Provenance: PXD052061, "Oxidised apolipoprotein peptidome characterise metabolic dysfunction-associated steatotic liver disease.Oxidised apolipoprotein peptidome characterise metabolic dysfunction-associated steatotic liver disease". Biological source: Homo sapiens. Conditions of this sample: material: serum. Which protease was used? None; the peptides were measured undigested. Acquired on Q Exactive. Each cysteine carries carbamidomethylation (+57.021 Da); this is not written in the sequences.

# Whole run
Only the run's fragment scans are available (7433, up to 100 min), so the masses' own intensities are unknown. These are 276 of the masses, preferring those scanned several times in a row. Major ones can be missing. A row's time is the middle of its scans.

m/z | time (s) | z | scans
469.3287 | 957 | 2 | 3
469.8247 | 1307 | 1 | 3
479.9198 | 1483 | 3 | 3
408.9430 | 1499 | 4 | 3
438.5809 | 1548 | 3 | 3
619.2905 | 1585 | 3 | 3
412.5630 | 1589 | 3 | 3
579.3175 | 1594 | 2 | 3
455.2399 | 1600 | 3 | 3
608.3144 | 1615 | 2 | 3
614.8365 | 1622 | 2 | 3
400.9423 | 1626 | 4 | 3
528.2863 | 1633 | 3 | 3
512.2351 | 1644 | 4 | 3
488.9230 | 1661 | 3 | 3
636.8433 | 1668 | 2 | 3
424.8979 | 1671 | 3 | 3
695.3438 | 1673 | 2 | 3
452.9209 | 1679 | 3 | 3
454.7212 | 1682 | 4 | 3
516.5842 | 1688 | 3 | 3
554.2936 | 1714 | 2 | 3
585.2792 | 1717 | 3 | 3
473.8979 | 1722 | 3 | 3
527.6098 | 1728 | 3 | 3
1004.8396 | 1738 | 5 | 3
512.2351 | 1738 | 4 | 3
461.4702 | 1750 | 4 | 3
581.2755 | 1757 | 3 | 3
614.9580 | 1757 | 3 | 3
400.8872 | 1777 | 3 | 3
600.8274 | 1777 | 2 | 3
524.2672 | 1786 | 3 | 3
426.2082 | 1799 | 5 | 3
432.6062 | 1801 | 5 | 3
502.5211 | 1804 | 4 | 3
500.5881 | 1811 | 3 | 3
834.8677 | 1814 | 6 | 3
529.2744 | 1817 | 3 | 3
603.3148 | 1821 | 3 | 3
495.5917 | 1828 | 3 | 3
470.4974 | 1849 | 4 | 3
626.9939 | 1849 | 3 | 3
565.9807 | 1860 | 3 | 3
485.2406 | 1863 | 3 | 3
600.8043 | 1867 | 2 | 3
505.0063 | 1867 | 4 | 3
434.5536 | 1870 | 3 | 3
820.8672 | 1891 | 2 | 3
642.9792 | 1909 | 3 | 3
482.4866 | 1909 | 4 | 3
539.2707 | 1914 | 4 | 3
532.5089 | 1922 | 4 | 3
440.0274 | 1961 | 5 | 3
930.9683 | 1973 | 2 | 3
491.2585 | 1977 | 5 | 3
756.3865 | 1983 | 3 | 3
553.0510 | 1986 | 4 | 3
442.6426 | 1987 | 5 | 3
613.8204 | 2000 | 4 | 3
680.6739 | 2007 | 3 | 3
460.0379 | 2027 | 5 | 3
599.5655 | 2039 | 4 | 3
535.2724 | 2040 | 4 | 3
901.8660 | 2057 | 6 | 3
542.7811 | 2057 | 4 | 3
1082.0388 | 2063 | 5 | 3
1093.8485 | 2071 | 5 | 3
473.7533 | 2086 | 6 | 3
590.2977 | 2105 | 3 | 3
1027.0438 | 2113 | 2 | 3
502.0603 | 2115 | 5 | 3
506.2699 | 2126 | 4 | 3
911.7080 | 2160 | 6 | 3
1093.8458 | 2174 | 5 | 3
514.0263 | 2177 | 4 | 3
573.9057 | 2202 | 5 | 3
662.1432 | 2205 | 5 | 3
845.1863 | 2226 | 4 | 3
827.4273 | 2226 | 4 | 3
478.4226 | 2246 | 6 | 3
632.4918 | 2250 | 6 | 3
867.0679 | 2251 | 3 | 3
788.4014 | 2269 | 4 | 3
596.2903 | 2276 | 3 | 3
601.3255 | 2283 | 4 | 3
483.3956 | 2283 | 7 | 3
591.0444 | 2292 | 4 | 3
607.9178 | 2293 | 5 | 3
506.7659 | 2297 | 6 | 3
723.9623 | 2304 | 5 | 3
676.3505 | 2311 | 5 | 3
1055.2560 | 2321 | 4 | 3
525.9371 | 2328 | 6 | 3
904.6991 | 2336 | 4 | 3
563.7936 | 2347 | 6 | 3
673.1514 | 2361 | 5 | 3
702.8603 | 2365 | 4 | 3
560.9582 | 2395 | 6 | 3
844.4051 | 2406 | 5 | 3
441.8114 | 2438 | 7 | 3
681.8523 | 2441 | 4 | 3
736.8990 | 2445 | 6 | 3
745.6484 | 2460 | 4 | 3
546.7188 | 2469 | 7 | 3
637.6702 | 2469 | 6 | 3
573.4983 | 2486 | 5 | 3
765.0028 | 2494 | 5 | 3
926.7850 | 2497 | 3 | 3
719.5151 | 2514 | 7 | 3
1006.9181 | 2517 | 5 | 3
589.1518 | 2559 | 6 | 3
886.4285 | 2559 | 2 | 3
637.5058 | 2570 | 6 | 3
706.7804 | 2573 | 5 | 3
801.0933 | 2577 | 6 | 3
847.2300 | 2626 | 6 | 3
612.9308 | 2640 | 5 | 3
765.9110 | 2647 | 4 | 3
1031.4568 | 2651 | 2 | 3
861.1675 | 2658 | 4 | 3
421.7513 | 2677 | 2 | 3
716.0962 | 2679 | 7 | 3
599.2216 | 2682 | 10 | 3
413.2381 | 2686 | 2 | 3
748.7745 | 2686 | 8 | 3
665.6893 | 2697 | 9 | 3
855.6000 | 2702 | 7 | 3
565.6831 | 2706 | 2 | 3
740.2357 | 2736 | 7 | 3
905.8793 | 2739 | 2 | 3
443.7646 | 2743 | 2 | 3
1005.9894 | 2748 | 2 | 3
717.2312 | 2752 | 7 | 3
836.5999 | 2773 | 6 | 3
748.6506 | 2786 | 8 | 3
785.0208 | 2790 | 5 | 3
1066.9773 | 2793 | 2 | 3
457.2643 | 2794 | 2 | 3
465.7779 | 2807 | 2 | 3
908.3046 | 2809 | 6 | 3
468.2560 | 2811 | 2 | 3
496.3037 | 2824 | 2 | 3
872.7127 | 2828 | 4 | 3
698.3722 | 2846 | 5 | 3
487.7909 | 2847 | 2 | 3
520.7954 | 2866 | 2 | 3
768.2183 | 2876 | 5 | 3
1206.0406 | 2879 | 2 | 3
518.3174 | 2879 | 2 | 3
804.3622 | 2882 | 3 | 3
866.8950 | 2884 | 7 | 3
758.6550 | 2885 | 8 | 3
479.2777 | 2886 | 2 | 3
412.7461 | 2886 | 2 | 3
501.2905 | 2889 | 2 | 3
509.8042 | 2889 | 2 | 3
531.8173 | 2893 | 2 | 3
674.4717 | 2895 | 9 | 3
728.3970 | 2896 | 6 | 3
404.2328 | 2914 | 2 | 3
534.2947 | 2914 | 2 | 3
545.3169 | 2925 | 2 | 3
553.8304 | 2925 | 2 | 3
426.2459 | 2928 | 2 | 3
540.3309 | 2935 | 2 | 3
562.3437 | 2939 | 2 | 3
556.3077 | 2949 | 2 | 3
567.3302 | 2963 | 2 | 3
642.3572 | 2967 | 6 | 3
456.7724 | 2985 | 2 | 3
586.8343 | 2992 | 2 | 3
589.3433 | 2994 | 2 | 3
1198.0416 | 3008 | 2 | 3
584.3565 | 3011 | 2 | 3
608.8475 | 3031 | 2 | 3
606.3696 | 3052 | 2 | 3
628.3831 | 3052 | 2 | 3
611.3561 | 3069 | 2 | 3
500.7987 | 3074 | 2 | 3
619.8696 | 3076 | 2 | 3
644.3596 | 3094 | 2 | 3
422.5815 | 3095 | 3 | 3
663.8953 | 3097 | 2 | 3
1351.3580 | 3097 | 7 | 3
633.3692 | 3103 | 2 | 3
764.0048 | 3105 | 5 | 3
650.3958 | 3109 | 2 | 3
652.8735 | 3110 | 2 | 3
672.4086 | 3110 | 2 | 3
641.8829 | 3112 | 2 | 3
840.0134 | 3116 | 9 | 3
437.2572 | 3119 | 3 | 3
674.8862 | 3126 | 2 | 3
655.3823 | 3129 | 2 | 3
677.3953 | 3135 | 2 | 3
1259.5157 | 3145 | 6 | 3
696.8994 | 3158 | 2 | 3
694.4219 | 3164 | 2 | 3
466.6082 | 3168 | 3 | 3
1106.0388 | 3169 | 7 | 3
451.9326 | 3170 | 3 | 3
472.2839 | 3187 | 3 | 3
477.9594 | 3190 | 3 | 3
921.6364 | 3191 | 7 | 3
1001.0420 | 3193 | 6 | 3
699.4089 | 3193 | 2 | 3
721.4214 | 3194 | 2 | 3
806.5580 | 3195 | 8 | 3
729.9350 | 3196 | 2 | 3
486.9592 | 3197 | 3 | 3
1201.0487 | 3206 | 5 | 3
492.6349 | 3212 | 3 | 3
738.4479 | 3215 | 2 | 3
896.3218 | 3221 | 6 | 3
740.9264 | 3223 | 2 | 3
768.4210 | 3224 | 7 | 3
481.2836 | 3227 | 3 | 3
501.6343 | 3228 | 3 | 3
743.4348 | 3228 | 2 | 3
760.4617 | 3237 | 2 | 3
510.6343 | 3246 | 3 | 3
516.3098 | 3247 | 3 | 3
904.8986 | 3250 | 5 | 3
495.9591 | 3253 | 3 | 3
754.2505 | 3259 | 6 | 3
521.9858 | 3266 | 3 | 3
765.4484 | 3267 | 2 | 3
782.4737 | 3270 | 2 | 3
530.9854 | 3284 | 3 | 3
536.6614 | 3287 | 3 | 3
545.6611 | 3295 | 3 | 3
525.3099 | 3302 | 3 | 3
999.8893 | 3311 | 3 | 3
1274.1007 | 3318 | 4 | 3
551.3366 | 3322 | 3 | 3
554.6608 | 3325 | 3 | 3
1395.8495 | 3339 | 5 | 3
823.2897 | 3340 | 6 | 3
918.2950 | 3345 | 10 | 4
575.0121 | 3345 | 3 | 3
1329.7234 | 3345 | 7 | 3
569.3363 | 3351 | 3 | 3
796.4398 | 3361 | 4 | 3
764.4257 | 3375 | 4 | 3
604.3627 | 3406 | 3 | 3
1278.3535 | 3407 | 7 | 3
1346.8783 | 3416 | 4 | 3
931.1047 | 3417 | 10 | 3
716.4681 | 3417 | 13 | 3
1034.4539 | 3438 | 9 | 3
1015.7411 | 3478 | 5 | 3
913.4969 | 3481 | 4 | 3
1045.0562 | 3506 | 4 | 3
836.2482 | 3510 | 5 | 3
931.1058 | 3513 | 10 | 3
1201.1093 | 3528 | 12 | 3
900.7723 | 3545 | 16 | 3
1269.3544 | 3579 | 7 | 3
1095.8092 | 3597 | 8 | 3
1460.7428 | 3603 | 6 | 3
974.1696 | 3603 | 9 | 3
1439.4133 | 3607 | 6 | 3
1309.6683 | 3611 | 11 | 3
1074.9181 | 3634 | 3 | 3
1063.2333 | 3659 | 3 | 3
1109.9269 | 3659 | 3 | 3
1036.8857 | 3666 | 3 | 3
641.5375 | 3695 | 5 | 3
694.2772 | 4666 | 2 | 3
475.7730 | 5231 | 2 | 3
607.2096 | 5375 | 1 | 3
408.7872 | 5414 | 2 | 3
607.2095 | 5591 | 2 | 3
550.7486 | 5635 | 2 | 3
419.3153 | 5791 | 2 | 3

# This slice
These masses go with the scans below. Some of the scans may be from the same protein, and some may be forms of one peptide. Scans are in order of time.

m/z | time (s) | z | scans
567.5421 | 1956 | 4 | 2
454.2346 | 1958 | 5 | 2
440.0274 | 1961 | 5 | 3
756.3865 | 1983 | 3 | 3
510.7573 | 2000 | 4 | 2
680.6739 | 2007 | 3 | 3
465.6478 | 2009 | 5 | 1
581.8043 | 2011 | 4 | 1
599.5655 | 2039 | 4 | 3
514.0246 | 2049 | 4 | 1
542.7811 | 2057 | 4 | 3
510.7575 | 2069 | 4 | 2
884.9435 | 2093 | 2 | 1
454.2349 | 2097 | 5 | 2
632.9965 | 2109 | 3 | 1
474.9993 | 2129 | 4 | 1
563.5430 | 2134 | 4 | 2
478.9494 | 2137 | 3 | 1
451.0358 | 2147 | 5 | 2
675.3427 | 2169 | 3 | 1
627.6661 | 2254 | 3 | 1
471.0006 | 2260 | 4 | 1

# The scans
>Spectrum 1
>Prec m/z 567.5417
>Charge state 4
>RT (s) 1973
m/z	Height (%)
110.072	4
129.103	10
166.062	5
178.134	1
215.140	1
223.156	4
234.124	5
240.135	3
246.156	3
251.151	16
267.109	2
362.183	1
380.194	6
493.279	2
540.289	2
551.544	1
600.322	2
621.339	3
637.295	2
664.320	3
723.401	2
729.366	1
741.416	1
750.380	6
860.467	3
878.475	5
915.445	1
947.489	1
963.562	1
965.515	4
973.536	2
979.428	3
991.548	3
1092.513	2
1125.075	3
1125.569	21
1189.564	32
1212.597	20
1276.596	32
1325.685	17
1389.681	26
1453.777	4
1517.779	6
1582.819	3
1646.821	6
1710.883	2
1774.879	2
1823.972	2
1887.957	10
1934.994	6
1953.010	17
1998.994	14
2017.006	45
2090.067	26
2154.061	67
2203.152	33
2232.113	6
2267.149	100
Peaks accounted for:
246.156	y2 +RA
664.320	y5 +M(ox)RD
979.428	y8 +GEE
1092.513	y9 +L
1189.564	y10 +P
1276.596	y11 +S
1389.681	y12 +L
1517.779	y13 +K
1646.821	y14 +E
1774.879	y15 +Q
1887.957	y16 +L
2017.006	y17 +E
2154.061	y18 +H
251.151	b2 +LH
380.194	b3 +E
493.279	b4 +L
621.339	b5 +Q
750.380	b6 +E
878.475	b7 +K
600.322	y5-64
729.366	y6-64
1125.569	y10-64
1212.597	y11-64
1325.685	y12-64
1453.777	y13-64
1582.819	y14-64
1710.883	y15-64
1823.972	y16-64
1953.010	y17-64
1998.994	y17-18
2090.067	y18-64
362.183	b3-18
860.467	b7-18
223.156	a2
551.544	prec-64^4+
2267.149	prec
267.109	int(HE)
110.072	imm(H)
Possible peptides: {"LHELQEKLSPLGEEM(ox)RDRA": 0.99}
Source protein: Apolipoprotein A-I (APOA1, P02647)

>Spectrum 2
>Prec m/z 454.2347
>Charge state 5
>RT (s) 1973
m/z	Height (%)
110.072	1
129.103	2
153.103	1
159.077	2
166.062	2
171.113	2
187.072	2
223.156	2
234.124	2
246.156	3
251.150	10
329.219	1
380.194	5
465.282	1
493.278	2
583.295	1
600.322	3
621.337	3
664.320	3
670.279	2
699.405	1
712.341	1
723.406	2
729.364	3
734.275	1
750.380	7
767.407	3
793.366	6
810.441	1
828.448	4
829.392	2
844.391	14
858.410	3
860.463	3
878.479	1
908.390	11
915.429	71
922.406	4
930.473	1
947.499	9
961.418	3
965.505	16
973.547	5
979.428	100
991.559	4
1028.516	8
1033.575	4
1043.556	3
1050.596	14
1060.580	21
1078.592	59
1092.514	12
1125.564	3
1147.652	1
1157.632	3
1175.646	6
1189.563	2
Same neutral mass as scan 1, at another charge and at about the same time. The peaks in common include that scan's b5, b6, b7, y2, y5, y8, y9 and y10.
Peaks accounted for:
246.156	y2 +RA
664.320	y5 +M(ox)RD
793.366	y6 +E
922.406	y7 +E
979.428	y8 +G
1092.514	y9 +L
1189.563	y10 +P
251.150	b2 +LH
380.194	b3 +E
493.278	b4 +L
621.337	b5 +Q
750.380	b6 +E
878.479	b7 +K
991.559	b8 +L
1078.592	b9 +S
1175.646	b10 +P
600.322	y5-64
729.364	y6-64
858.410	y7-64
915.429	y8-64
961.418	y8-18
1028.516	y9-64
1125.564	y10-64
860.463	b7-18
973.547	b8-18
1060.580	b9-18
1157.632	b10-18
223.156	a2
465.282	a4
1050.596	a9
1147.652	a10
159.077	int(GE-28)
171.113	int(LG)
187.072	int(GE)
329.219	int(KLS)
110.072	imm(H)
Possible peptides: {"LHELQEKLSPLGEEM(ox)RDRA": 0.99}
Source protein: Apolipoprotein A-I (APOA1, P02647)

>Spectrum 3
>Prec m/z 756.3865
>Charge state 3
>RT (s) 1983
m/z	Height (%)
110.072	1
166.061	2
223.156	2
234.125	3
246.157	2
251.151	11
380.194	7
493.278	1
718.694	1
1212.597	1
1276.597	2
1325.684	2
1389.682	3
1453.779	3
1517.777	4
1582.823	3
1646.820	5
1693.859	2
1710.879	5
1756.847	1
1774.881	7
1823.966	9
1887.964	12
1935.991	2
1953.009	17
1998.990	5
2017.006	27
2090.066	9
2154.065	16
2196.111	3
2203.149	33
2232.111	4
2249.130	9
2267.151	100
The same neutral mass as scan 1, at another charge and at about the same time. Recurring here: that scan's y11, y12, y13, y14, y15, y16, y17 and y18.
Peaks accounted for:
246.157	y2 +RA
1276.597	y11
1389.682	y12 +L
1517.777	y13 +K
1646.820	y14 +E
1774.881	y15 +Q
1887.964	y16 +L
2017.006	y17 +E
2154.065	y18 +H
718.694	y18^3+
251.151	b2 +LH
380.194	b3 +E
493.278	b4 +L
1212.597	y11-64
1325.684	y12-64
1453.779	y13-64
1582.823	y14-64
1710.879	y15-64
1823.966	y16-64
1953.009	y17-64
1998.990	y17-18
2090.066	y18-64
223.156	a2
2267.151	prec
110.072	imm(H)
Possible peptides: {"LHELQEKLSPLGEEM(ox)RDRA": 0.99}
Source protein: Apolipoprotein A-I (APOA1, P02647)

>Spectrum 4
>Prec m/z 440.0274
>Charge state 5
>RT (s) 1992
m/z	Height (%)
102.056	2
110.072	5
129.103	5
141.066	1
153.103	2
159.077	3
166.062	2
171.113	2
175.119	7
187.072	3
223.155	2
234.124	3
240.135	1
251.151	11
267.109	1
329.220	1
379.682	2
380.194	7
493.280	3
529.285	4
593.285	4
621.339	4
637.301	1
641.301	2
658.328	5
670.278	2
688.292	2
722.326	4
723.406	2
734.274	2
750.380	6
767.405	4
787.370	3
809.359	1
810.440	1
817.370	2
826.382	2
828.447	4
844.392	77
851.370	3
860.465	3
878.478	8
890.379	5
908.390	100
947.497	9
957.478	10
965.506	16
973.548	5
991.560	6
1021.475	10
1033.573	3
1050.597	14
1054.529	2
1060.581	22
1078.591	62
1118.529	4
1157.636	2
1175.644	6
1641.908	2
Relative to scan 2, this peptide measures about 71.04 Da lighter. Shared peaks include that scan's b3, b4, b5, b6, b7, b8, b9 and b10. Moved by the same mass: scan 2's y2 to 175.119 (y1 here), y5 to 593.285 (y4 here), y6 to 722.326 (y5 here), y7 to 851.370 (y6 here), y8 to 908.390 (y7 here).
Peaks accounted for:
175.119	y1 +R
593.285	y4 +M(ox)RD
722.326	y5 +E
851.370	y6 +E
908.390	y7 +G
1021.475	y8 +L
1118.529	y9 +P
251.151	b2 +LH
380.194	b3 +E
493.280	b4 +L
621.339	b5 +Q
750.380	b6 +E
878.478	b7 +K
991.560	b8 +L
1078.591	b9 +S
1175.644	b10 +P
529.285	y4-64
658.328	y5-64
787.370	y6-64
844.392	y7-64
890.379	y7-18
957.478	y8-64
1054.529	y9-64
860.465	b7-18
973.548	b8-18
1060.581	b9-18
1157.636	b10-18
223.155	a2
1050.597	a9
159.077	int(GE-28)
171.113	int(LG)
187.072	int(GE)
267.109	int(HE)
329.220	int(KLS)
102.056	imm(E)
110.072	imm(H)
Possible peptides: {"LHELQEKLSPLGEEM(ox)RDR": 0.99}
Source protein: Apolipoprotein A-I (APOA1, P02647)

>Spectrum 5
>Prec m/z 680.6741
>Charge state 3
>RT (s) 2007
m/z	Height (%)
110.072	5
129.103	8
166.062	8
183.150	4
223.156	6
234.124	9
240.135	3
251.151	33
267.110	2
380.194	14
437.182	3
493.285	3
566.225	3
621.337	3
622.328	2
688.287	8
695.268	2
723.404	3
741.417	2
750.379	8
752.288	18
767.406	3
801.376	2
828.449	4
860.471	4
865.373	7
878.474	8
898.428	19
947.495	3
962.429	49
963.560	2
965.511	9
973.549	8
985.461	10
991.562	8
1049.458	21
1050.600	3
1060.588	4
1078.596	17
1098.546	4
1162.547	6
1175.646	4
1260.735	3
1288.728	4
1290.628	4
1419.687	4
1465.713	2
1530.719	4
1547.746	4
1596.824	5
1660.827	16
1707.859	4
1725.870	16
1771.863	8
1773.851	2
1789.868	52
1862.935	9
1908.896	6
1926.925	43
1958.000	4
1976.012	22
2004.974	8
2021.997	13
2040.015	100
Relative to scan 4, the neutral mass is about 156.10 Da lighter. Recurring here: scan 4's b2, b3, b5, b6, b7, b8, b9 and b10. Shifted by that mass: scan 4's y4 to 437.182 (y3 here), y5 to 566.225 (y4 here), y6 to 695.268 (y5 here), y7 to 752.288 (y6 here), y8 to 865.373 (y7 here).
Peaks accounted for:
437.182	y3 +M(ox)RD
566.225	y4 +E
695.268	y5 +E
752.288	y6 +G
865.373	y7 +L
962.429	y8 +P
1049.458	y9 +S
1162.547	y10 +L
1290.628	y11 +K
1419.687	y12 +E
1547.746	y13 +Q
1660.827	y14 +L
1789.868	y15 +E
1926.925	y16 +H
251.151	b2 +LH
380.194	b3 +E
621.337	b5 +LQ
750.379	b6 +E
878.474	b7 +K
991.562	b8 +L
1078.596	b9 +S
1175.646	b10 +P
1288.728	b11 +L
688.287	y6-64
801.376	y7-64
898.428	y8-64
985.461	y9-64
1098.546	y10-64
1530.719	y13-17
1596.824	y14-64
1725.870	y15-64
1771.863	y15-18
1862.935	y16-64
860.471	b7-18
973.549	b8-18
1060.588	b9-18
223.156	a2
963.560	a8
1050.600	a9
1260.735	a11
2040.015	prec
267.110	int(HE)
110.072	imm(H)
Possible peptides: {"LHELQEKLSPLGEEM(ox)RD": 0.99}
Source protein: Apolipoprotein A-I (APOA1, P02647)

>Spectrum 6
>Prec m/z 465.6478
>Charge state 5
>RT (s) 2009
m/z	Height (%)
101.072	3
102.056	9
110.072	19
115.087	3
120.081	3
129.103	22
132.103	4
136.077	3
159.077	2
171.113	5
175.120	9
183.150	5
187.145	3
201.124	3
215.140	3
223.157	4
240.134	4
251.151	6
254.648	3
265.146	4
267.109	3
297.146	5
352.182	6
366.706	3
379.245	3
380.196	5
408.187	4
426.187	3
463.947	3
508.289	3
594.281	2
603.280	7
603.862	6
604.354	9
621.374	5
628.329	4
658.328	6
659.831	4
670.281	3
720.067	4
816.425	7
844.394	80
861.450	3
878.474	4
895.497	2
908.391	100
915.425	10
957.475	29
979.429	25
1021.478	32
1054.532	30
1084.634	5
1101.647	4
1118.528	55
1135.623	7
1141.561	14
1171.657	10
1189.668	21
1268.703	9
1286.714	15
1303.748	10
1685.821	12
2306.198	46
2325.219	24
Against scan 4, the neutral mass is about 128.10 Da heavier. Recurring here: that scan's y1, y7, y8 and y9. Shifted by that mass: that scan's b2 to 379.245 (b3 here), b3 to 508.289 (b4 here), b4 to 621.374 (b5 here), b6 to 878.474 (b7 here), b10 to 1303.748 (b11 here).
Peaks accounted for:
175.120	y1 +R
297.146	y4^2+ +M(ox)RD
426.187	y6^2+ +EE
908.391	y7 +G
1021.478	y8 +L
1118.528	y9 +P
603.280	y10^2+ +S
659.831	y11^2+ +L
379.245	b3 +KLH
508.289	b4 +E
254.648	b4^2+
621.374	b5 +L
878.474	b7 +QE
1303.748	b11
265.146	y4-64^2+
658.328	y5-64
844.394	y7-64
957.475	y8-64
1054.532	y9-64
1141.561	y10-64
594.281	y10-18^2+
1685.821	y14-18
604.354	b5-17
366.706	b6-17^2+
861.450	b7-17
1101.647	b9-18
1189.668	b10-17
1286.714	b11-17
171.113	int(LG)
201.124	int(LS)
223.157	int(LH-28)
251.151	int(LH)
267.109	int(HE)
380.196	int(LHE)
101.072	imm(Q)
102.056	imm(E)
110.072	imm(H)
Possible peptides: {"KLHELQEKLSPLGEEM(ox)RDR": 0.99}
Source protein: Apolipoprotein A-I (APOA1, P02647)

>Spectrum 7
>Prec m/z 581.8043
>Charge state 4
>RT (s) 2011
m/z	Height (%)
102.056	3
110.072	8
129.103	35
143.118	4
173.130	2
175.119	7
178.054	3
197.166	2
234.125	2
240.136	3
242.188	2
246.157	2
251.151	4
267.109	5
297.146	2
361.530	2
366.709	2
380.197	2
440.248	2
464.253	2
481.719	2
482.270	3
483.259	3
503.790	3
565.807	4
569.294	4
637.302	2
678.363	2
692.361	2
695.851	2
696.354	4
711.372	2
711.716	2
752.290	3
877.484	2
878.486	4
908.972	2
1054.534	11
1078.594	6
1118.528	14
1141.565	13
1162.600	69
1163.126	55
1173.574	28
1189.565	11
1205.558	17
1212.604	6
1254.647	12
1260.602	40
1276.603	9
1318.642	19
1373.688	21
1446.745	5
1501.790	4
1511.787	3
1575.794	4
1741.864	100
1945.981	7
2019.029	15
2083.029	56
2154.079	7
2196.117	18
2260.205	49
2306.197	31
Same neutral mass as scan 6, at another charge and at about the same time. Shared peaks include scan 6's b7, y1, y4^2+ and y9.
Peaks accounted for:
175.119	y1 +R
297.146	y4^2+ +M(ox)RD
1118.528	y9
1205.558	y10 +S
1318.642	y11 +L
1446.745	y12 +K
1575.794	y13 +E
908.972	y15^2+ +LQ
1945.981	y16 +E
2083.029	y17 +H
2196.117	y18 +L
242.188	b2 +KL
878.486	b7
503.790	b8^2+ +K
1054.534	y9-64
1141.565	y10-64
1254.647	y11-64
1511.787	y13-64
2019.029	y17-64
366.709	b6-17^2+
565.807	prec-64^4+
380.197	int(LHE)
102.056	imm(E)
110.072	imm(H)
Possible peptides: {"KLHELQEKLSPLGEEM(ox)RDR": 0.99}
Source protein: Apolipoprotein A-I (APOA1, P02647)

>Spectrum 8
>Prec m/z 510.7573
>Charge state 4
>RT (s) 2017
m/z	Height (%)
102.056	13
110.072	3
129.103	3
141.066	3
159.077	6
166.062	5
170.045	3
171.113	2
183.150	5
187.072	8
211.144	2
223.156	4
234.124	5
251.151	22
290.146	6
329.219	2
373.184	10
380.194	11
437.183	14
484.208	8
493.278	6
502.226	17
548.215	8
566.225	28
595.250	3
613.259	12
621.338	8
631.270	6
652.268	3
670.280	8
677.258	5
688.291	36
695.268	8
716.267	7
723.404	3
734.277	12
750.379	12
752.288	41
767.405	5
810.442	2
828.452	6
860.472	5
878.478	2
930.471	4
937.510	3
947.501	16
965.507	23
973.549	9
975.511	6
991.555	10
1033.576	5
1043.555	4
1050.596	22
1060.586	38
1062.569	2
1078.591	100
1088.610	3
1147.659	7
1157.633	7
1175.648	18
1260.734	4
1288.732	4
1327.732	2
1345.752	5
The same neutral mass as scan 5, in a different charge state and at about the same time. Recurring here: that scan's b8, b9, b10, b11, y3, y4, y5 and y6.
Peaks accounted for:
290.146	y2 +RD
437.183	y3 +M(ox)
566.225	y4 +E
695.268	y5 +E
752.288	y6 +G
251.151	b2 +LH
380.194	b3 +E
493.278	b4 +L
621.338	b5 +Q
750.379	b6 +E
878.478	b7 +K
991.555	b8 +L
1078.591	b9 +S
1175.648	b10 +P
1288.732	b11 +L
1345.752	b12 +G
373.184	y3-64
502.226	y4-64
548.215	y4-18
631.270	y5-64
677.258	y5-18
688.291	y6-64
734.277	y6-18
860.472	b7-18
973.549	b8-18
1060.586	b9-18
1157.633	b10-18
1327.732	b12-18
223.156	a2
1050.596	a9
1260.734	a11
159.077	int(GE-28)
171.113	int(LG)
183.150	int(PL-28)
187.072	int(GE)
211.144	int(PL)
329.219	int(KLS)
102.056	imm(E)
110.072	imm(H)
Possible peptides: {"LHELQEKLSPLGEEM(ox)RD": 0.99}
Source protein: Apolipoprotein A-I (APOA1, P02647)

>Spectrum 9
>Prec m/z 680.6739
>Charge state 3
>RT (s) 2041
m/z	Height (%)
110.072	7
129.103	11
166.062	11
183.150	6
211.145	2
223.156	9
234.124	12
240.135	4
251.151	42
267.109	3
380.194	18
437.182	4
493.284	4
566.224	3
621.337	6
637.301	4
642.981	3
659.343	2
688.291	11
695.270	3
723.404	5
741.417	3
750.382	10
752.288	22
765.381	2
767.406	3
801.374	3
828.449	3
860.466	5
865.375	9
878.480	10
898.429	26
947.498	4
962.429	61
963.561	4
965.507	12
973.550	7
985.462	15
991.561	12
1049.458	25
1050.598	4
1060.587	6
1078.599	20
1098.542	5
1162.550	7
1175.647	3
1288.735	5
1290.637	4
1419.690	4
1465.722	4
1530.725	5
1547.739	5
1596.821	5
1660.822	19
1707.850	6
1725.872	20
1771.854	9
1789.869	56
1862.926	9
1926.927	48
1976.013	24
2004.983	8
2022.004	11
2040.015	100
The same neutral mass as scan 8, in a different charge state and at about the same time. Recurring here: that scan's b8, b9, b10, b11, y3, y4, y5 and y6.
Peaks accounted for:
437.182	y3 +M(ox)RD
566.224	y4 +E
695.270	y5 +E
752.288	y6 +G
865.375	y7 +L
962.429	y8 +P
1049.458	y9 +S
1162.550	y10 +L
1290.637	y11 +K
1419.690	y12 +E
1547.739	y13 +Q
1660.822	y14 +L
1789.869	y15 +E
1926.927	y16 +H
642.981	y16^3+
251.151	b2 +LH
380.194	b3 +E
493.284	b4 +L
621.337	b5 +Q
750.382	b6 +E
878.480	b7 +K
991.561	b8 +L
1078.599	b9 +S
1175.647	b10 +P
1288.735	b11 +L
688.291	y6-64
801.374	y7-64
898.429	y8-64
985.462	y9-64
1098.542	y10-64
1530.725	y13-17
1596.821	y14-64
1725.872	y15-64
1771.854	y15-18
1862.926	y16-64
860.466	b7-18
973.550	b8-18
1060.587	b9-18
223.156	a2
963.561	a8
1050.598	a9
659.343	prec-64^3+
2040.015	prec
183.150	int(PL-28)
211.145	int(PL)
267.109	int(HE)
110.072	imm(H)
Possible peptides: {"LHELQEKLSPLGEEM(ox)RD": 0.99}
Source protein: Apolipoprotein A-I (APOA1, P02647)

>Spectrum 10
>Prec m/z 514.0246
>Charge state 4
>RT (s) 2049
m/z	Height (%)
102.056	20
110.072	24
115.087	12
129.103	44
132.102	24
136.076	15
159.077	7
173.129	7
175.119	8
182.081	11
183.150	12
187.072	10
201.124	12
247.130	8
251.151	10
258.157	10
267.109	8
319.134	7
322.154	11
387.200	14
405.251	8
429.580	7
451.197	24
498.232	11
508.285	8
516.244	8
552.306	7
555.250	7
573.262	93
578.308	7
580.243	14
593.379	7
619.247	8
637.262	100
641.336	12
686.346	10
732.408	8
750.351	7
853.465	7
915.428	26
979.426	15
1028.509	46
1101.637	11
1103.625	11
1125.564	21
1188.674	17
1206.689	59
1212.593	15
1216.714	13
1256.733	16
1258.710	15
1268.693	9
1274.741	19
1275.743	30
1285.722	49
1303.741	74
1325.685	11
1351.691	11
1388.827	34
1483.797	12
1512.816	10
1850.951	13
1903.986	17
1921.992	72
Against scan 6, the neutral mass is about 271.13 Da lighter. The peaks in common include that scan's b4, b11 and y1. Moved by the same mass: scan 6's y7 to 637.262 (y5 here), y8 to 750.351 (y6 here).
Peaks accounted for:
175.119	y1 +R
322.154	y2 +M(ox)
451.197	y3 +E
580.243	y4 +E
637.262	y5 +G
319.134	y5^2+
750.351	y6 +L
508.285	b4
1206.689	b10
1303.741	b11 +P
258.157	y2-64
387.200	y3-64
516.244	y4-64
573.262	y5-64
619.247	y5-18
686.346	y6-64
732.408	b6-17
1101.637	b9-18
1188.674	b10-18
1285.722	b11-18
1275.743	a11
102.056	imm(E)
110.072	imm(H)
Possible peptides: {"KLHELQEKLSPLGEEM(ox)R": 0.99}
Source protein: Apolipoprotein A-I (APOA1, P02647)

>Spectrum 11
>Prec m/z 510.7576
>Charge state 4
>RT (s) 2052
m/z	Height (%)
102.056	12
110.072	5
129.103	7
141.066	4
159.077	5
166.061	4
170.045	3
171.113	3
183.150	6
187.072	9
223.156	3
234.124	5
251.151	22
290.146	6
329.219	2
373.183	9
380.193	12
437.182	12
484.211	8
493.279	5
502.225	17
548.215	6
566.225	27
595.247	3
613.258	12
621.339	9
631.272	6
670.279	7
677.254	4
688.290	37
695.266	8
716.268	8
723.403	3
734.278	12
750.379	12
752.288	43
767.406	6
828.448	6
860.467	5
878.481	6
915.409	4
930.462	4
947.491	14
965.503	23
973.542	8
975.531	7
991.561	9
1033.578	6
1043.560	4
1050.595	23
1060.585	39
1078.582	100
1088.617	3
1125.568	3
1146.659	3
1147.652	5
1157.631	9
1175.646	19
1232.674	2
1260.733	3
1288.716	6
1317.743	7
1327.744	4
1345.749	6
The same neutral mass as scan 5, at another charge. Shared peaks include scan 5's b8, b9, b10, b11, y3, y4, y5 and y6.
Peaks accounted for:
290.146	y2 +RD
437.182	y3 +M(ox)
566.225	y4 +E
695.266	y5 +E
752.288	y6 +G
251.151	b2 +LH
380.193	b3 +E
493.279	b4 +L
621.339	b5 +Q
750.379	b6 +E
878.481	b7 +K
991.561	b8 +L
1078.582	b9 +S
1175.646	b10 +P
1288.716	b11 +L
1345.749	b12 +G
373.183	y3-64
502.225	y4-64
548.215	y4-18
631.272	y5-64
677.254	y5-18
688.290	y6-64
734.278	y6-18
860.467	b7-18
973.542	b8-18
1060.585	b9-18
1157.631	b10-18
1327.744	b12-18
223.156	a2
1050.595	a9
1147.652	a10
1260.733	a11
159.077	int(GE-28)
171.113	int(LG)
187.072	int(GE)
329.219	int(KLS)
102.056	imm(E)
110.072	imm(H)
Possible peptides: {"LHELQEKLSPLGEEM(ox)RD": 0.99}
Source protein: Apolipoprotein A-I (APOA1, P02647)

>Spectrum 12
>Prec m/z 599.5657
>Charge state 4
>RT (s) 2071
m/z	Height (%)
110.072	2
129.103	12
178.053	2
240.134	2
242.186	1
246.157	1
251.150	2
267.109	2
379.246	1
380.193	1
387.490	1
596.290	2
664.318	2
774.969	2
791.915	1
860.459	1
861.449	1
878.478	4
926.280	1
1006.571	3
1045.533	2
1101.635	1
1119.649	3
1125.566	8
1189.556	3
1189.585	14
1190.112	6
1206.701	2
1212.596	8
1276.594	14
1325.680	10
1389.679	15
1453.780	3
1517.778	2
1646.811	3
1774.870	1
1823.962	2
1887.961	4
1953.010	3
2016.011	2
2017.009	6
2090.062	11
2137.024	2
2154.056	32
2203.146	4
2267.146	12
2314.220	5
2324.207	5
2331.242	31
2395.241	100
Compared with scan 6, this peptide measures about 71.03 Da heavier. Shared peaks include scan 6's b3 and b7. Shifted by that mass: scan 6's y1 to 246.157 (y2 here), y9 to 1189.556 (y10 here).
Peaks accounted for:
246.157	y2 +RA
664.318	y5 +M(ox)RD
1189.556	y10
1276.594	y11 +S
1389.679	y12 +L
1517.778	y13 +K
1646.811	y14 +E
1774.870	y15 +Q
1887.961	y16 +L
2017.009	y17 +E
2154.056	y18 +H
2267.146	y19 +L
242.186	b2 +KL
379.246	b3 +H
878.478	b7
1006.571	b8 +K
1119.649	b9 +L
1206.701	b10 +S
1212.596	y11-64
1325.680	y12-64
1453.780	y13-64
1823.962	y16-64
1953.010	y17-64
2090.062	y18-64
2137.024	y18-17
2203.146	y19-64
1125.566	y19-17^2+
860.459	b7-18
861.449	b7-17
1101.635	b9-18
2395.241	prec
380.193	int(LHE)
110.072	imm(H)
Possible peptides: {"KLHELQEKLSPLGEEM(ox)RDRA": 0.99}
Source protein: Apolipoprotein A-I (APOA1, P02647)

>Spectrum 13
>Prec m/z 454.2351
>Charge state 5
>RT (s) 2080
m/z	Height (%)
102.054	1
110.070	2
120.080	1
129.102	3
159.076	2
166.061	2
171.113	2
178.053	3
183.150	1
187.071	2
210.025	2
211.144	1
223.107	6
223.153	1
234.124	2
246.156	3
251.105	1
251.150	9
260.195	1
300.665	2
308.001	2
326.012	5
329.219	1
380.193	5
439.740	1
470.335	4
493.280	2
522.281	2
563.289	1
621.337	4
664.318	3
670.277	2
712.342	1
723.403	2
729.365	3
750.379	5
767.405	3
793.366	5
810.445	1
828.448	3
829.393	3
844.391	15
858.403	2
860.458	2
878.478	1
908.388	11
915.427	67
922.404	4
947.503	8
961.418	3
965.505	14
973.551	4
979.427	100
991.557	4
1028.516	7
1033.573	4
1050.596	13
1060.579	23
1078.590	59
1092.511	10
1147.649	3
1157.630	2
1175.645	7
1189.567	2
Same neutral mass as scan 1, at another charge, but 2 min later. Shared peaks include scan 1's b5, b6, b7, y2, y5, y8, y9 and y10.
Peaks accounted for:
246.156	y2 +RA
664.318	y5 +M(ox)RD
793.366	y6 +E
922.404	y7 +E
979.427	y8 +G
1092.511	y9 +L
1189.567	y10 +P
251.150	b2 +LH
380.193	b3 +E
493.280	b4 +L
621.337	b5 +Q
750.379	b6 +E
878.478	b7 +K
439.740	b7^2+
991.557	b8 +L
1078.590	b9 +S
1175.645	b10 +P
729.365	y6-64
858.403	y7-64
915.427	y8-64
961.418	y8-18
1028.516	y9-64
860.458	b7-18
973.551	b8-18
1060.579	b9-18
1157.630	b10-18
223.153	a2
1050.596	a9
1147.649	a10
159.076	int(GE-28)
171.113	int(LG)
183.150	int(PL-28)
187.071	int(GE)
211.144	int(PL)
329.219	int(KLS)
102.054	imm(E)
110.070	imm(H)
Possible peptides: {"LHELQEKLSPLGEEM(ox)RDRA": 0.99}
Source protein: Apolipoprotein A-I (APOA1, P02647)

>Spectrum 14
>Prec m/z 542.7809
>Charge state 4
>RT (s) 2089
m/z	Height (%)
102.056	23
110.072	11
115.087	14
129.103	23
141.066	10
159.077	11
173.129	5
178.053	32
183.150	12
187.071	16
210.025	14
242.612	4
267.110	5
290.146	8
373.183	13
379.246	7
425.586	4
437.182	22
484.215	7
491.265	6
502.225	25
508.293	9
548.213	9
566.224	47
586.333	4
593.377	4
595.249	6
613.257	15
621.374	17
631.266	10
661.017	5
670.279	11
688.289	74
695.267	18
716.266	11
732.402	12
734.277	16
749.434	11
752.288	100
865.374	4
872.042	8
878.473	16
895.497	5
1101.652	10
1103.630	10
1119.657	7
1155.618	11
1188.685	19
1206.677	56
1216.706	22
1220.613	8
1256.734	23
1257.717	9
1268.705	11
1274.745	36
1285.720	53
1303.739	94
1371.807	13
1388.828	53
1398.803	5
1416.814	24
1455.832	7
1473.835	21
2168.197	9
Relative to scan 10, this peptide measures about 115.03 Da heavier. Recurring here: that scan's b4, b10 and b11. Shifted by that mass: that scan's y1 to 290.146 (y2 here), y2 to 437.182 (y3 here), y3 to 566.224 (y4 here), y4 to 695.267 (y5 here), y5 to 752.288 (y6 here).
Peaks accounted for:
290.146	y2 +RD
437.182	y3 +M(ox)
566.224	y4 +E
695.267	y5 +E
752.288	y6 +G
865.374	y7 +L
379.246	b3 +KLH
508.293	b4 +E
621.374	b5 +L
749.434	b6 +Q
878.473	b7 +E
1119.657	b9 +KL
1206.677	b10 +S
1303.739	b11 +P
1416.814	b12 +L
1473.835	b13 +G
373.183	y3-64
502.225	y4-64
548.213	y4-18
631.266	y5-64
688.289	y6-64
734.277	y6-18
491.265	b4-17
732.402	b6-17
1101.652	b9-18
1188.685	b10-18
1285.720	b11-18
1398.803	b12-18
1455.832	b13-18
593.377	a5
1388.828	a12
159.077	int(GE-28)
187.071	int(GE)
267.110	int(HE)
102.056	imm(E)
110.072	imm(H)
Possible peptides: {"KLHELQEKLSPLGEEM(ox)RD": 0.99}
Source protein: Apolipoprotein A-I (APOA1, P02647)

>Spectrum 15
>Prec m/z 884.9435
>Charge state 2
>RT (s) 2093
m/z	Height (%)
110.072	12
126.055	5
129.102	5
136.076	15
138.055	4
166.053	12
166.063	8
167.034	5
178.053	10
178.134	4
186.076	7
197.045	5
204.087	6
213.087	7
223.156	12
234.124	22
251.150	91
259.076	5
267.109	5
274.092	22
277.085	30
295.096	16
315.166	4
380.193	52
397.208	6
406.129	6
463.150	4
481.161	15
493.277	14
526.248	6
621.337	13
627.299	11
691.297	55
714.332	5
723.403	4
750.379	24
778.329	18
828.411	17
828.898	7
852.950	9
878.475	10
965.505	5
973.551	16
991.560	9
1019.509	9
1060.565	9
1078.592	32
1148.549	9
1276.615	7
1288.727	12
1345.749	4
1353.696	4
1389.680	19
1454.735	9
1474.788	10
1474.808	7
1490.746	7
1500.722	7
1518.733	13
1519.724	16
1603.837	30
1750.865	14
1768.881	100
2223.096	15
Relative to scan 9, this peptide measures about 271.13 Da lighter. Recurring here: that scan's b3, b4, b5, b6, b7, b8, b9 and b11. Shifted by that mass: that scan's y3 to 166.053 (y1 here), y4 to 295.096 (y2 here), y6 to 481.161 (y4 here), y8 to 691.297 (y6 here), y9 to 778.329 (y7 here).
Peaks accounted for:
166.053	y1 +M(ox)
295.096	y2 +E
481.161	y4 +GE
691.297	y6 +PL
778.329	y7 +S
1019.509	y9 +KL
1148.549	y10 +E
1276.615	y11 +Q
1389.680	y12 +L
1518.733	y13 +E
251.150	b2 +LH
380.193	b3 +E
493.277	b4 +L
621.337	b5 +Q
750.379	b6 +E
878.475	b7 +K
991.560	b8 +L
1078.592	b9 +S
1288.727	b11 +PL
1345.749	b12 +G
1474.788	b13 +E
1603.837	b14 +E
277.085	y2-18
406.129	y3-18
463.150	y4-18
627.299	y6-64
714.332	y7-64
1454.735	y13-64
1500.722	y13-18
973.551	b8-18
223.156	a2
852.950	prec-64^2+
1768.881	prec
267.109	int(HE)
397.208	int(PLGE)
526.248	int(PLGEE)
110.072	imm(H)
1519.724	y13 isotope
Possible peptides: {"LHELQEKLSPLGEEM(ox)": 0.99}
Source protein: Apolipoprotein A-I (APOA1, P02647)

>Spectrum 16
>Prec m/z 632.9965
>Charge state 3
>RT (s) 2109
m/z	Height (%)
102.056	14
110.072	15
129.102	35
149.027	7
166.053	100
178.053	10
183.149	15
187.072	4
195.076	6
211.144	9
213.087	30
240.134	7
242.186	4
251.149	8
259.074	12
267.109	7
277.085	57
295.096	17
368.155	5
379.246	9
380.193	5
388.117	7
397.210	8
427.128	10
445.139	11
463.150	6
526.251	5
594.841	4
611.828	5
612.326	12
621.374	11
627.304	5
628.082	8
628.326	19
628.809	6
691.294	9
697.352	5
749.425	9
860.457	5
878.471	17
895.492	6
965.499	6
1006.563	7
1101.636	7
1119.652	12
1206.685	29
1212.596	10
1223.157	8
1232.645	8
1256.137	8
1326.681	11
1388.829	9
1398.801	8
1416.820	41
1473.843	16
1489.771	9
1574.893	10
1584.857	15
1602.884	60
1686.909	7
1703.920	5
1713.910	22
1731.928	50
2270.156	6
Against scan 15, the neutral mass is about 128.10 Da heavier. Recurring here: scan 15's y1, y2 and y6. Moved by the same mass: that scan's b2 to 379.246 (b3 here), b4 to 621.374 (b5 here), b5 to 749.425 (b6 here), b6 to 878.471 (b7 here), b7 to 1006.563 (b8 here).
Peaks accounted for:
166.053	y1 +M(ox)
295.096	y2 +E
691.294	y6
242.186	b2 +KL
379.246	b3 +H
621.374	b5 +EL
749.425	b6 +Q
878.471	b7 +E
1006.563	b8 +K
1119.652	b9 +L
1206.685	b10 +S
1416.820	b12 +PL
1473.843	b13 +G
1602.884	b14 +E
1731.928	b15 +E
277.085	y2-18
463.150	y4-18
860.457	b7-18
1101.636	b9-18
594.841	b10-18^2+
1398.801	b12-18
1713.910	b15-18
1388.829	a12
1574.893	a14
183.149	int(PL-28)
187.072	int(GE)
211.144	int(PL)
251.149	int(LH)
267.109	int(HE)
380.193	int(LHE)
397.210	int(PLGE)
526.251	int(PLGEE)
102.056	imm(E)
110.072	imm(H)
Possible peptides: {"KLHELQEKLSPLGEEM(ox)": 0.99}
Source protein: Apolipoprotein A-I (APOA1, P02647)

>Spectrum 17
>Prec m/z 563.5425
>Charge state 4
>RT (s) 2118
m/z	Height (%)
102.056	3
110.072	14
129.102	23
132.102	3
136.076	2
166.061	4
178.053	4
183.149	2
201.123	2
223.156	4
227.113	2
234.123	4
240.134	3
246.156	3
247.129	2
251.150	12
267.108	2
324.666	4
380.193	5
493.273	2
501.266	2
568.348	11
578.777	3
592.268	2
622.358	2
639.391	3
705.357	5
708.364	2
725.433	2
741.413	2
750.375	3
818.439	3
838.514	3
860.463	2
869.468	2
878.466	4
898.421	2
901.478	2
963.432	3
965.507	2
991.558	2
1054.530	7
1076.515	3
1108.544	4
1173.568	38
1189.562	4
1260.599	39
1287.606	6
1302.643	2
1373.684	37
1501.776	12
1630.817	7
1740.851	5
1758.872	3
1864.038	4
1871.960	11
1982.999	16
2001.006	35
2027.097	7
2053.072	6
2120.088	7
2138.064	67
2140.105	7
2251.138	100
Compared with scan 2, the neutral mass is about 16.00 Da lighter. Recurring here: that scan's b2, b3, b4, b6, b7, b8 and y2. Shifted by that mass: scan 2's y8 to 963.432, y9 to 1076.515, y10 to 1173.568.
Peaks accounted for:
246.156	y2 +RA
324.666	y5^2+ +MRD
963.432	y8 +GEE
1076.515	y9 +L
1173.568	y10 +P
1260.599	y11 +S
1373.684	y12 +L
1501.776	y13 +K
501.266	y13^3+
1630.817	y14 +E
1758.872	y15 +Q
1871.960	y16 +L
2001.006	y17 +E
2138.064	y18 +H
251.150	b2 +LH
380.193	b3 +E
493.273	b4 +L
750.375	b6 +QE
878.466	b7 +K
991.558	b8 +L
578.777	y10-17^2+
1982.999	y17-18
860.463	b7-18
223.156	a2
2251.138	prec
201.123	int(LS)
267.108	int(HE)
102.056	imm(E)
110.072	imm(H)
Possible peptides: {"LHELQEKLSPLGEEMRDRA": 0.99}
Source protein: Apolipoprotein A-I (APOA1, P02647)

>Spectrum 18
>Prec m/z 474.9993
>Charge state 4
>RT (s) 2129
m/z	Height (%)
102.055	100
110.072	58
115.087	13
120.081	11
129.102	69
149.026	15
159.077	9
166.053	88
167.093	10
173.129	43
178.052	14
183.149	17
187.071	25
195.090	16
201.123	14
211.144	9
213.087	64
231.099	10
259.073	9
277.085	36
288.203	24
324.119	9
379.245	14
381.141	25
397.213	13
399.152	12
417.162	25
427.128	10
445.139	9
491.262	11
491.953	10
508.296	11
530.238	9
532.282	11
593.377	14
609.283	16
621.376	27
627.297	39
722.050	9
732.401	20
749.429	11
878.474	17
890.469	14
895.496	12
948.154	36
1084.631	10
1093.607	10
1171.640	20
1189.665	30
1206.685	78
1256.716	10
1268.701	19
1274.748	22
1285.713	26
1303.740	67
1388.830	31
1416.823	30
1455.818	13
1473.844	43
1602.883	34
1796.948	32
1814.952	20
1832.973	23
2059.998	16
The same neutral mass as scan 16, in a different charge state and at about the same time. The peaks in common include that scan's b5, b6, b7, b10, b12, b13, b14 and y1.
Peaks accounted for:
166.053	y1 +M(ox)
379.245	b3 +KLH
621.376	b5 +EL
749.429	b6 +Q
878.474	b7 +E
1206.685	b10 +KLS
1303.740	b11 +P
1416.823	b12 +L
1473.844	b13 +G
491.953	b13^3+
1602.883	b14 +E
231.099	y2-64
277.085	y2-18
417.162	y4-64
627.297	y6-64
491.262	b4-17
732.401	b6-17
1189.665	b10-17
593.377	a5
1388.830	a12
102.055	imm(E)
110.072	imm(H)
Possible peptides: {"KLHELQEKLSPLGEEM(ox)": 0.99}
Source protein: Apolipoprotein A-I (APOA1, P02647)

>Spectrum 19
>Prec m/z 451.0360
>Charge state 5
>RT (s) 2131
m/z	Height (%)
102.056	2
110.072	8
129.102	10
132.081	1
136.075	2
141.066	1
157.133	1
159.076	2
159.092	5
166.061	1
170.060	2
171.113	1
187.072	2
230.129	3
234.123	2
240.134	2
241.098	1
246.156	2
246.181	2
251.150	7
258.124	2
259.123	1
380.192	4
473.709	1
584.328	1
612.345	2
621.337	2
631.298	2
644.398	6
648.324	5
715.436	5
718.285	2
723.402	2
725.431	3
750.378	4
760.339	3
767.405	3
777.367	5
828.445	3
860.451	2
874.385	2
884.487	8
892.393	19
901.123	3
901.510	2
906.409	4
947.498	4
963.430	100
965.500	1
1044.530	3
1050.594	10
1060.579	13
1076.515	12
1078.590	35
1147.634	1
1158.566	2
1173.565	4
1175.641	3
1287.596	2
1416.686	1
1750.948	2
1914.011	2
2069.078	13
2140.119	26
Same neutral mass as scan 17, in a different charge state and at about the same time. Recurring here: scan 17's b2, b3, b6, y2, y8, y9 and y10.
Peaks accounted for:
246.156	y2 +RA
648.324	y5 +MRD
777.367	y6 +E
906.409	y7 +E
963.430	y8 +G
1076.515	y9 +L
1173.565	y10 +P
251.150	b2 +LH
380.192	b3 +E
621.337	b5 +LQ
750.378	b6 +E
1078.590	b9 +KLS
1175.641	b10 +P
631.298	y5-17
760.339	y6-17
473.709	y8-17^2+
1060.579	b9-18
1050.594	a9
159.076	int(GE-28)
171.113	int(LG)
187.072	int(GE)
102.056	imm(E)
110.072	imm(H)
Possible peptides: {"LHELQEKLSPLGEEMRDRA": 0.98}
Source protein: Apolipoprotein A-I (APOA1, P02647)

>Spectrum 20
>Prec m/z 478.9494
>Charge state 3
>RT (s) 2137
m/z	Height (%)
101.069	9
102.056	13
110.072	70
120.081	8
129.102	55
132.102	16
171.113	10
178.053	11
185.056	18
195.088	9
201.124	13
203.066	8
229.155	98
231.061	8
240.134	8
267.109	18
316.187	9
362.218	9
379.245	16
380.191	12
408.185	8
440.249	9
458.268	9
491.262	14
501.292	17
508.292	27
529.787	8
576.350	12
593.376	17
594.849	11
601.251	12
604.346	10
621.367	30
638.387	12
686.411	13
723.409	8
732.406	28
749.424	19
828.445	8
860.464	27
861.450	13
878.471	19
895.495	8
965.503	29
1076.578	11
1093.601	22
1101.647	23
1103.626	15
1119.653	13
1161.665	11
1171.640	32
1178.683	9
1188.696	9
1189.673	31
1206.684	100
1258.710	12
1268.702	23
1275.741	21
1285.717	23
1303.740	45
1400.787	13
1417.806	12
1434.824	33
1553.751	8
Compared with scan 16, the neutral mass is about 462.14 Da lighter. Shared peaks include that scan's b3, b5, b6, b7, b9 and b10. Shifted by that mass: that scan's y6 to 229.155 (y2 here).
Peaks accounted for:
132.102	y1 +L
229.155	y2 +P
316.187	y3 +S
686.411	y6 +EKL
379.245	b3 +KLH
508.292	b4 +E
621.367	b5 +L
749.424	b6 +Q
878.471	b7 +E
1119.653	b9 +KL
1206.684	b10 +S
1303.740	b11 +P
362.218	b3-17
491.262	b4-17
604.346	b5-17
732.406	b6-17
860.464	b7-18
861.450	b7-17
1101.647	b9-18
1285.717	b11-18
593.376	a5
1178.683	a10
1275.741	a11
1434.824	prec
201.124	int(LS)
267.109	int(HE)
380.191	int(LHE)
101.069	imm(Q)
102.056	imm(E)
110.072	imm(H)
Possible peptides: {"KLHELQEKLSPL": 0.99}
Source protein: Apolipoprotein A-I (APOA1, P02647)

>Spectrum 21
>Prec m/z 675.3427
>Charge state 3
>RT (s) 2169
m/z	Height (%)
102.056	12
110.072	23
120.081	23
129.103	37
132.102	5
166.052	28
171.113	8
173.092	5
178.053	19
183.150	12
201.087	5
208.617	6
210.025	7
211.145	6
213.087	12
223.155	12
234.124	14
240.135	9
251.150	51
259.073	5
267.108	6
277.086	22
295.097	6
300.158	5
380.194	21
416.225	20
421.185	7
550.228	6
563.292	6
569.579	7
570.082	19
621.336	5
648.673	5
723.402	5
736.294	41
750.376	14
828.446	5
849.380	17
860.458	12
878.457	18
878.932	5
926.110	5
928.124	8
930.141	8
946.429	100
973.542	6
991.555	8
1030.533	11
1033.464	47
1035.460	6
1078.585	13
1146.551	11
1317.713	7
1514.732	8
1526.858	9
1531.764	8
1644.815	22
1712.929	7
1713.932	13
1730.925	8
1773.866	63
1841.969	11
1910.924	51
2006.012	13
Relative to scan 9, this peptide measures about 15.99 Da lighter. Recurring here: that scan's b2, b3, b5, b6, b8 and b9. Shifted by that mass: that scan's y3 to 421.185, y4 to 550.228, y6 to 736.294, y7 to 849.380, y8 to 946.429.
Peaks accounted for:
421.185	y3 +MRD
550.228	y4 +E
736.294	y6 +GE
849.380	y7 +L
946.429	y8 +P
1033.464	y9 +S
1146.551	y10 +L
1644.815	y14
1773.866	y15 +E
1910.924	y16 +H
251.150	b2 +LH
380.194	b3 +E
621.336	b5 +LQ
750.376	b6 +E
991.555	b8 +KL
1078.585	b9 +S
267.108	y4-17^2+
1514.732	y13-17
878.932	y15-17^2+
860.458	b7-18
973.542	b8-18
223.155	a2
171.113	int(LG)
183.150	int(PL-28)
211.145	int(PL)
300.158	int(LGE)
102.056	imm(E)
110.072	imm(H)
Possible peptides: {"LHELQEKLSPLGEEMRD": 0.99}
Source protein: Apolipoprotein A-I (APOA1, P02647)

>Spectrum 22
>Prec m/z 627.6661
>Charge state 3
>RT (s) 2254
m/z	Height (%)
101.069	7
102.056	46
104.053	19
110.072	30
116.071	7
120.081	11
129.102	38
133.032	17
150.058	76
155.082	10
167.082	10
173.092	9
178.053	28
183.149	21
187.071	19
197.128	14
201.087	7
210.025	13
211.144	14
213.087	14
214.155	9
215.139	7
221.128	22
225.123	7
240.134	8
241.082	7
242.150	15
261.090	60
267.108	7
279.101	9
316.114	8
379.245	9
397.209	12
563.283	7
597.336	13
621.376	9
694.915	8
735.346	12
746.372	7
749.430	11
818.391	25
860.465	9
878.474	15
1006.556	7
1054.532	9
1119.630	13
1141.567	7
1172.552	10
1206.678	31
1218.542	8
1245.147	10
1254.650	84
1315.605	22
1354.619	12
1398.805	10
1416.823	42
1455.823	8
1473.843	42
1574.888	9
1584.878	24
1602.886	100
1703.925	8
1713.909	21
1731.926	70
Compared with scan 16, the neutral mass is about 15.99 Da lighter. Shared peaks include scan 16's b5, b6, b7, b10, b12, b13, b14 and b15. Moved by the same mass: that scan's y1 to 150.058, y2 to 279.101.
Peaks accounted for:
150.058	y1 +M
279.101	y2 +E
379.245	b3 +KLH
621.376	b5 +EL
749.430	b6 +Q
878.474	b7 +E
1206.678	b10 +KLS
1416.823	b12 +PL
1473.843	b13 +G
1602.886	b14 +E
1731.926	b15 +E
261.090	y2-18
860.465	b7-18
1398.805	b12-18
1455.823	b13-18
1584.878	b14-18
1713.909	b15-18
1574.888	a14
1703.925	a15
183.149	int(PL-28)
187.071	int(GE)
211.144	int(PL)
214.155	int(LQ-28)
242.150	int(LQ)
267.108	int(HE)
316.114	int(GEE)
397.209	int(PLGE)
102.056	imm(E)
104.053	imm(M)
110.072	imm(H)
Possible peptides: {"KLHELQEKLSPLGEEM": 0.99}
Source protein: Apolipoprotein A-I (APOA1, P02647)

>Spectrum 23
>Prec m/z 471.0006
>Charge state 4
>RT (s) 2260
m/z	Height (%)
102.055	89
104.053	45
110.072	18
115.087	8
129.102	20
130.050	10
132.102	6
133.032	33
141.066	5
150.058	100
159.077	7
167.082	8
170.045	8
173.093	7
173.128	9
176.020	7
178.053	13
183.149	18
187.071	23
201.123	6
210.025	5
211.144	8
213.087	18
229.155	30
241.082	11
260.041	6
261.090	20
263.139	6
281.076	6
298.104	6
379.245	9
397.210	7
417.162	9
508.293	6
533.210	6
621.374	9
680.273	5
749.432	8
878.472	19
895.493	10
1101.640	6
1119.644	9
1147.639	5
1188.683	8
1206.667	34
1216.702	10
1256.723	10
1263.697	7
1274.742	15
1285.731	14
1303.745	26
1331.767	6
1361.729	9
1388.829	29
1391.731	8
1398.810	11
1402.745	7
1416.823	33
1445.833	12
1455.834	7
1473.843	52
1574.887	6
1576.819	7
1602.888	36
The same neutral mass as scan 22, at another charge and at about the same time. Shared peaks include that scan's b3, b5, b6, b7, b12, b13, b14 and y1.
Peaks accounted for:
150.058	y1 +M
379.245	b3 +KLH
508.293	b4 +E
621.374	b5 +L
749.432	b6 +Q
878.472	b7 +E
1119.644	b9 +KL
1303.745	b11 +SP
1416.823	b12 +L
1473.843	b13 +G
1602.888	b14 +E
261.090	y2-18
1101.640	b9-18
1188.683	b10-18
1285.731	b11-18
1398.810	b12-18
1455.834	b13-18
1388.829	a12
1574.887	a14
159.077	int(GE-28)
173.128	int(LS-28)
183.149	int(PL-28)
187.071	int(GE)
201.123	int(LS)
211.144	int(PL)
397.210	int(PLGE)
102.055	imm(E)
104.053	imm(M)
110.072	imm(H)
Possible peptides: {"KLHELQEKLSPLGEEM": 0.99}
Source protein: Apolipoprotein A-I (APOA1, P02647)

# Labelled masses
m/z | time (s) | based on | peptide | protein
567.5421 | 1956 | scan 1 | LHELQEKLSPLGEEM(ox)RDRA | APOA1
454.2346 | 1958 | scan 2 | LHELQEKLSPLGEEM(ox)RDRA | APOA1
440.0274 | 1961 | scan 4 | LHELQEKLSPLGEEM(ox)RDR | APOA1
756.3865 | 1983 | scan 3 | LHELQEKLSPLGEEM(ox)RDRA | APOA1
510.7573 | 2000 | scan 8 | LHELQEKLSPLGEEM(ox)RD | APOA1
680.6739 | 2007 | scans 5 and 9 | LHELQEKLSPLGEEM(ox)RD | APOA1
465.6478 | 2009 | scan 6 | KLHELQEKLSPLGEEM(ox)RDR | APOA1
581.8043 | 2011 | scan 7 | KLHELQEKLSPLGEEM(ox)RDR | APOA1
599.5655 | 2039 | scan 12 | KLHELQEKLSPLGEEM(ox)RDRA | APOA1
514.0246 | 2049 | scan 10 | KLHELQEKLSPLGEEM(ox)R | APOA1
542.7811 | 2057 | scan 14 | KLHELQEKLSPLGEEM(ox)RD | APOA1
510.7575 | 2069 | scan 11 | LHELQEKLSPLGEEM(ox)RD | APOA1
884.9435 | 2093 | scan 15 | LHELQEKLSPLGEEM(ox) | APOA1
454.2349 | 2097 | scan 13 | LHELQEKLSPLGEEM(ox)RDRA | APOA1
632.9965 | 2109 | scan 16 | KLHELQEKLSPLGEEM(ox) | APOA1
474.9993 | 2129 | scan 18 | KLHELQEKLSPLGEEM(ox) | APOA1
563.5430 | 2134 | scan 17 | LHELQEKLSPLGEEMRDRA | APOA1
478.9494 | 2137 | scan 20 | KLHELQEKLSPL | APOA1
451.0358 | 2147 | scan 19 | LHELQEKLSPLGEEMRDRA | APOA1
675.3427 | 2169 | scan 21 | LHELQEKLSPLGEEMRD | APOA1
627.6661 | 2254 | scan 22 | KLHELQEKLSPLGEEM | APOA1
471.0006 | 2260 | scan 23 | KLHELQEKLSPLGEEM | APOA1

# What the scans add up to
- Scans 1, 2, 3, 4, 5, 6, 7, 8, 9, 10, 11, 12, 13, 14, 15, 16, 17, 18, 19, 20, 21, 22 and 23: 10 peptides of Apolipoprotein A-I (APOA1, P02647). These scans cover residues 157-176 of its 267 residues.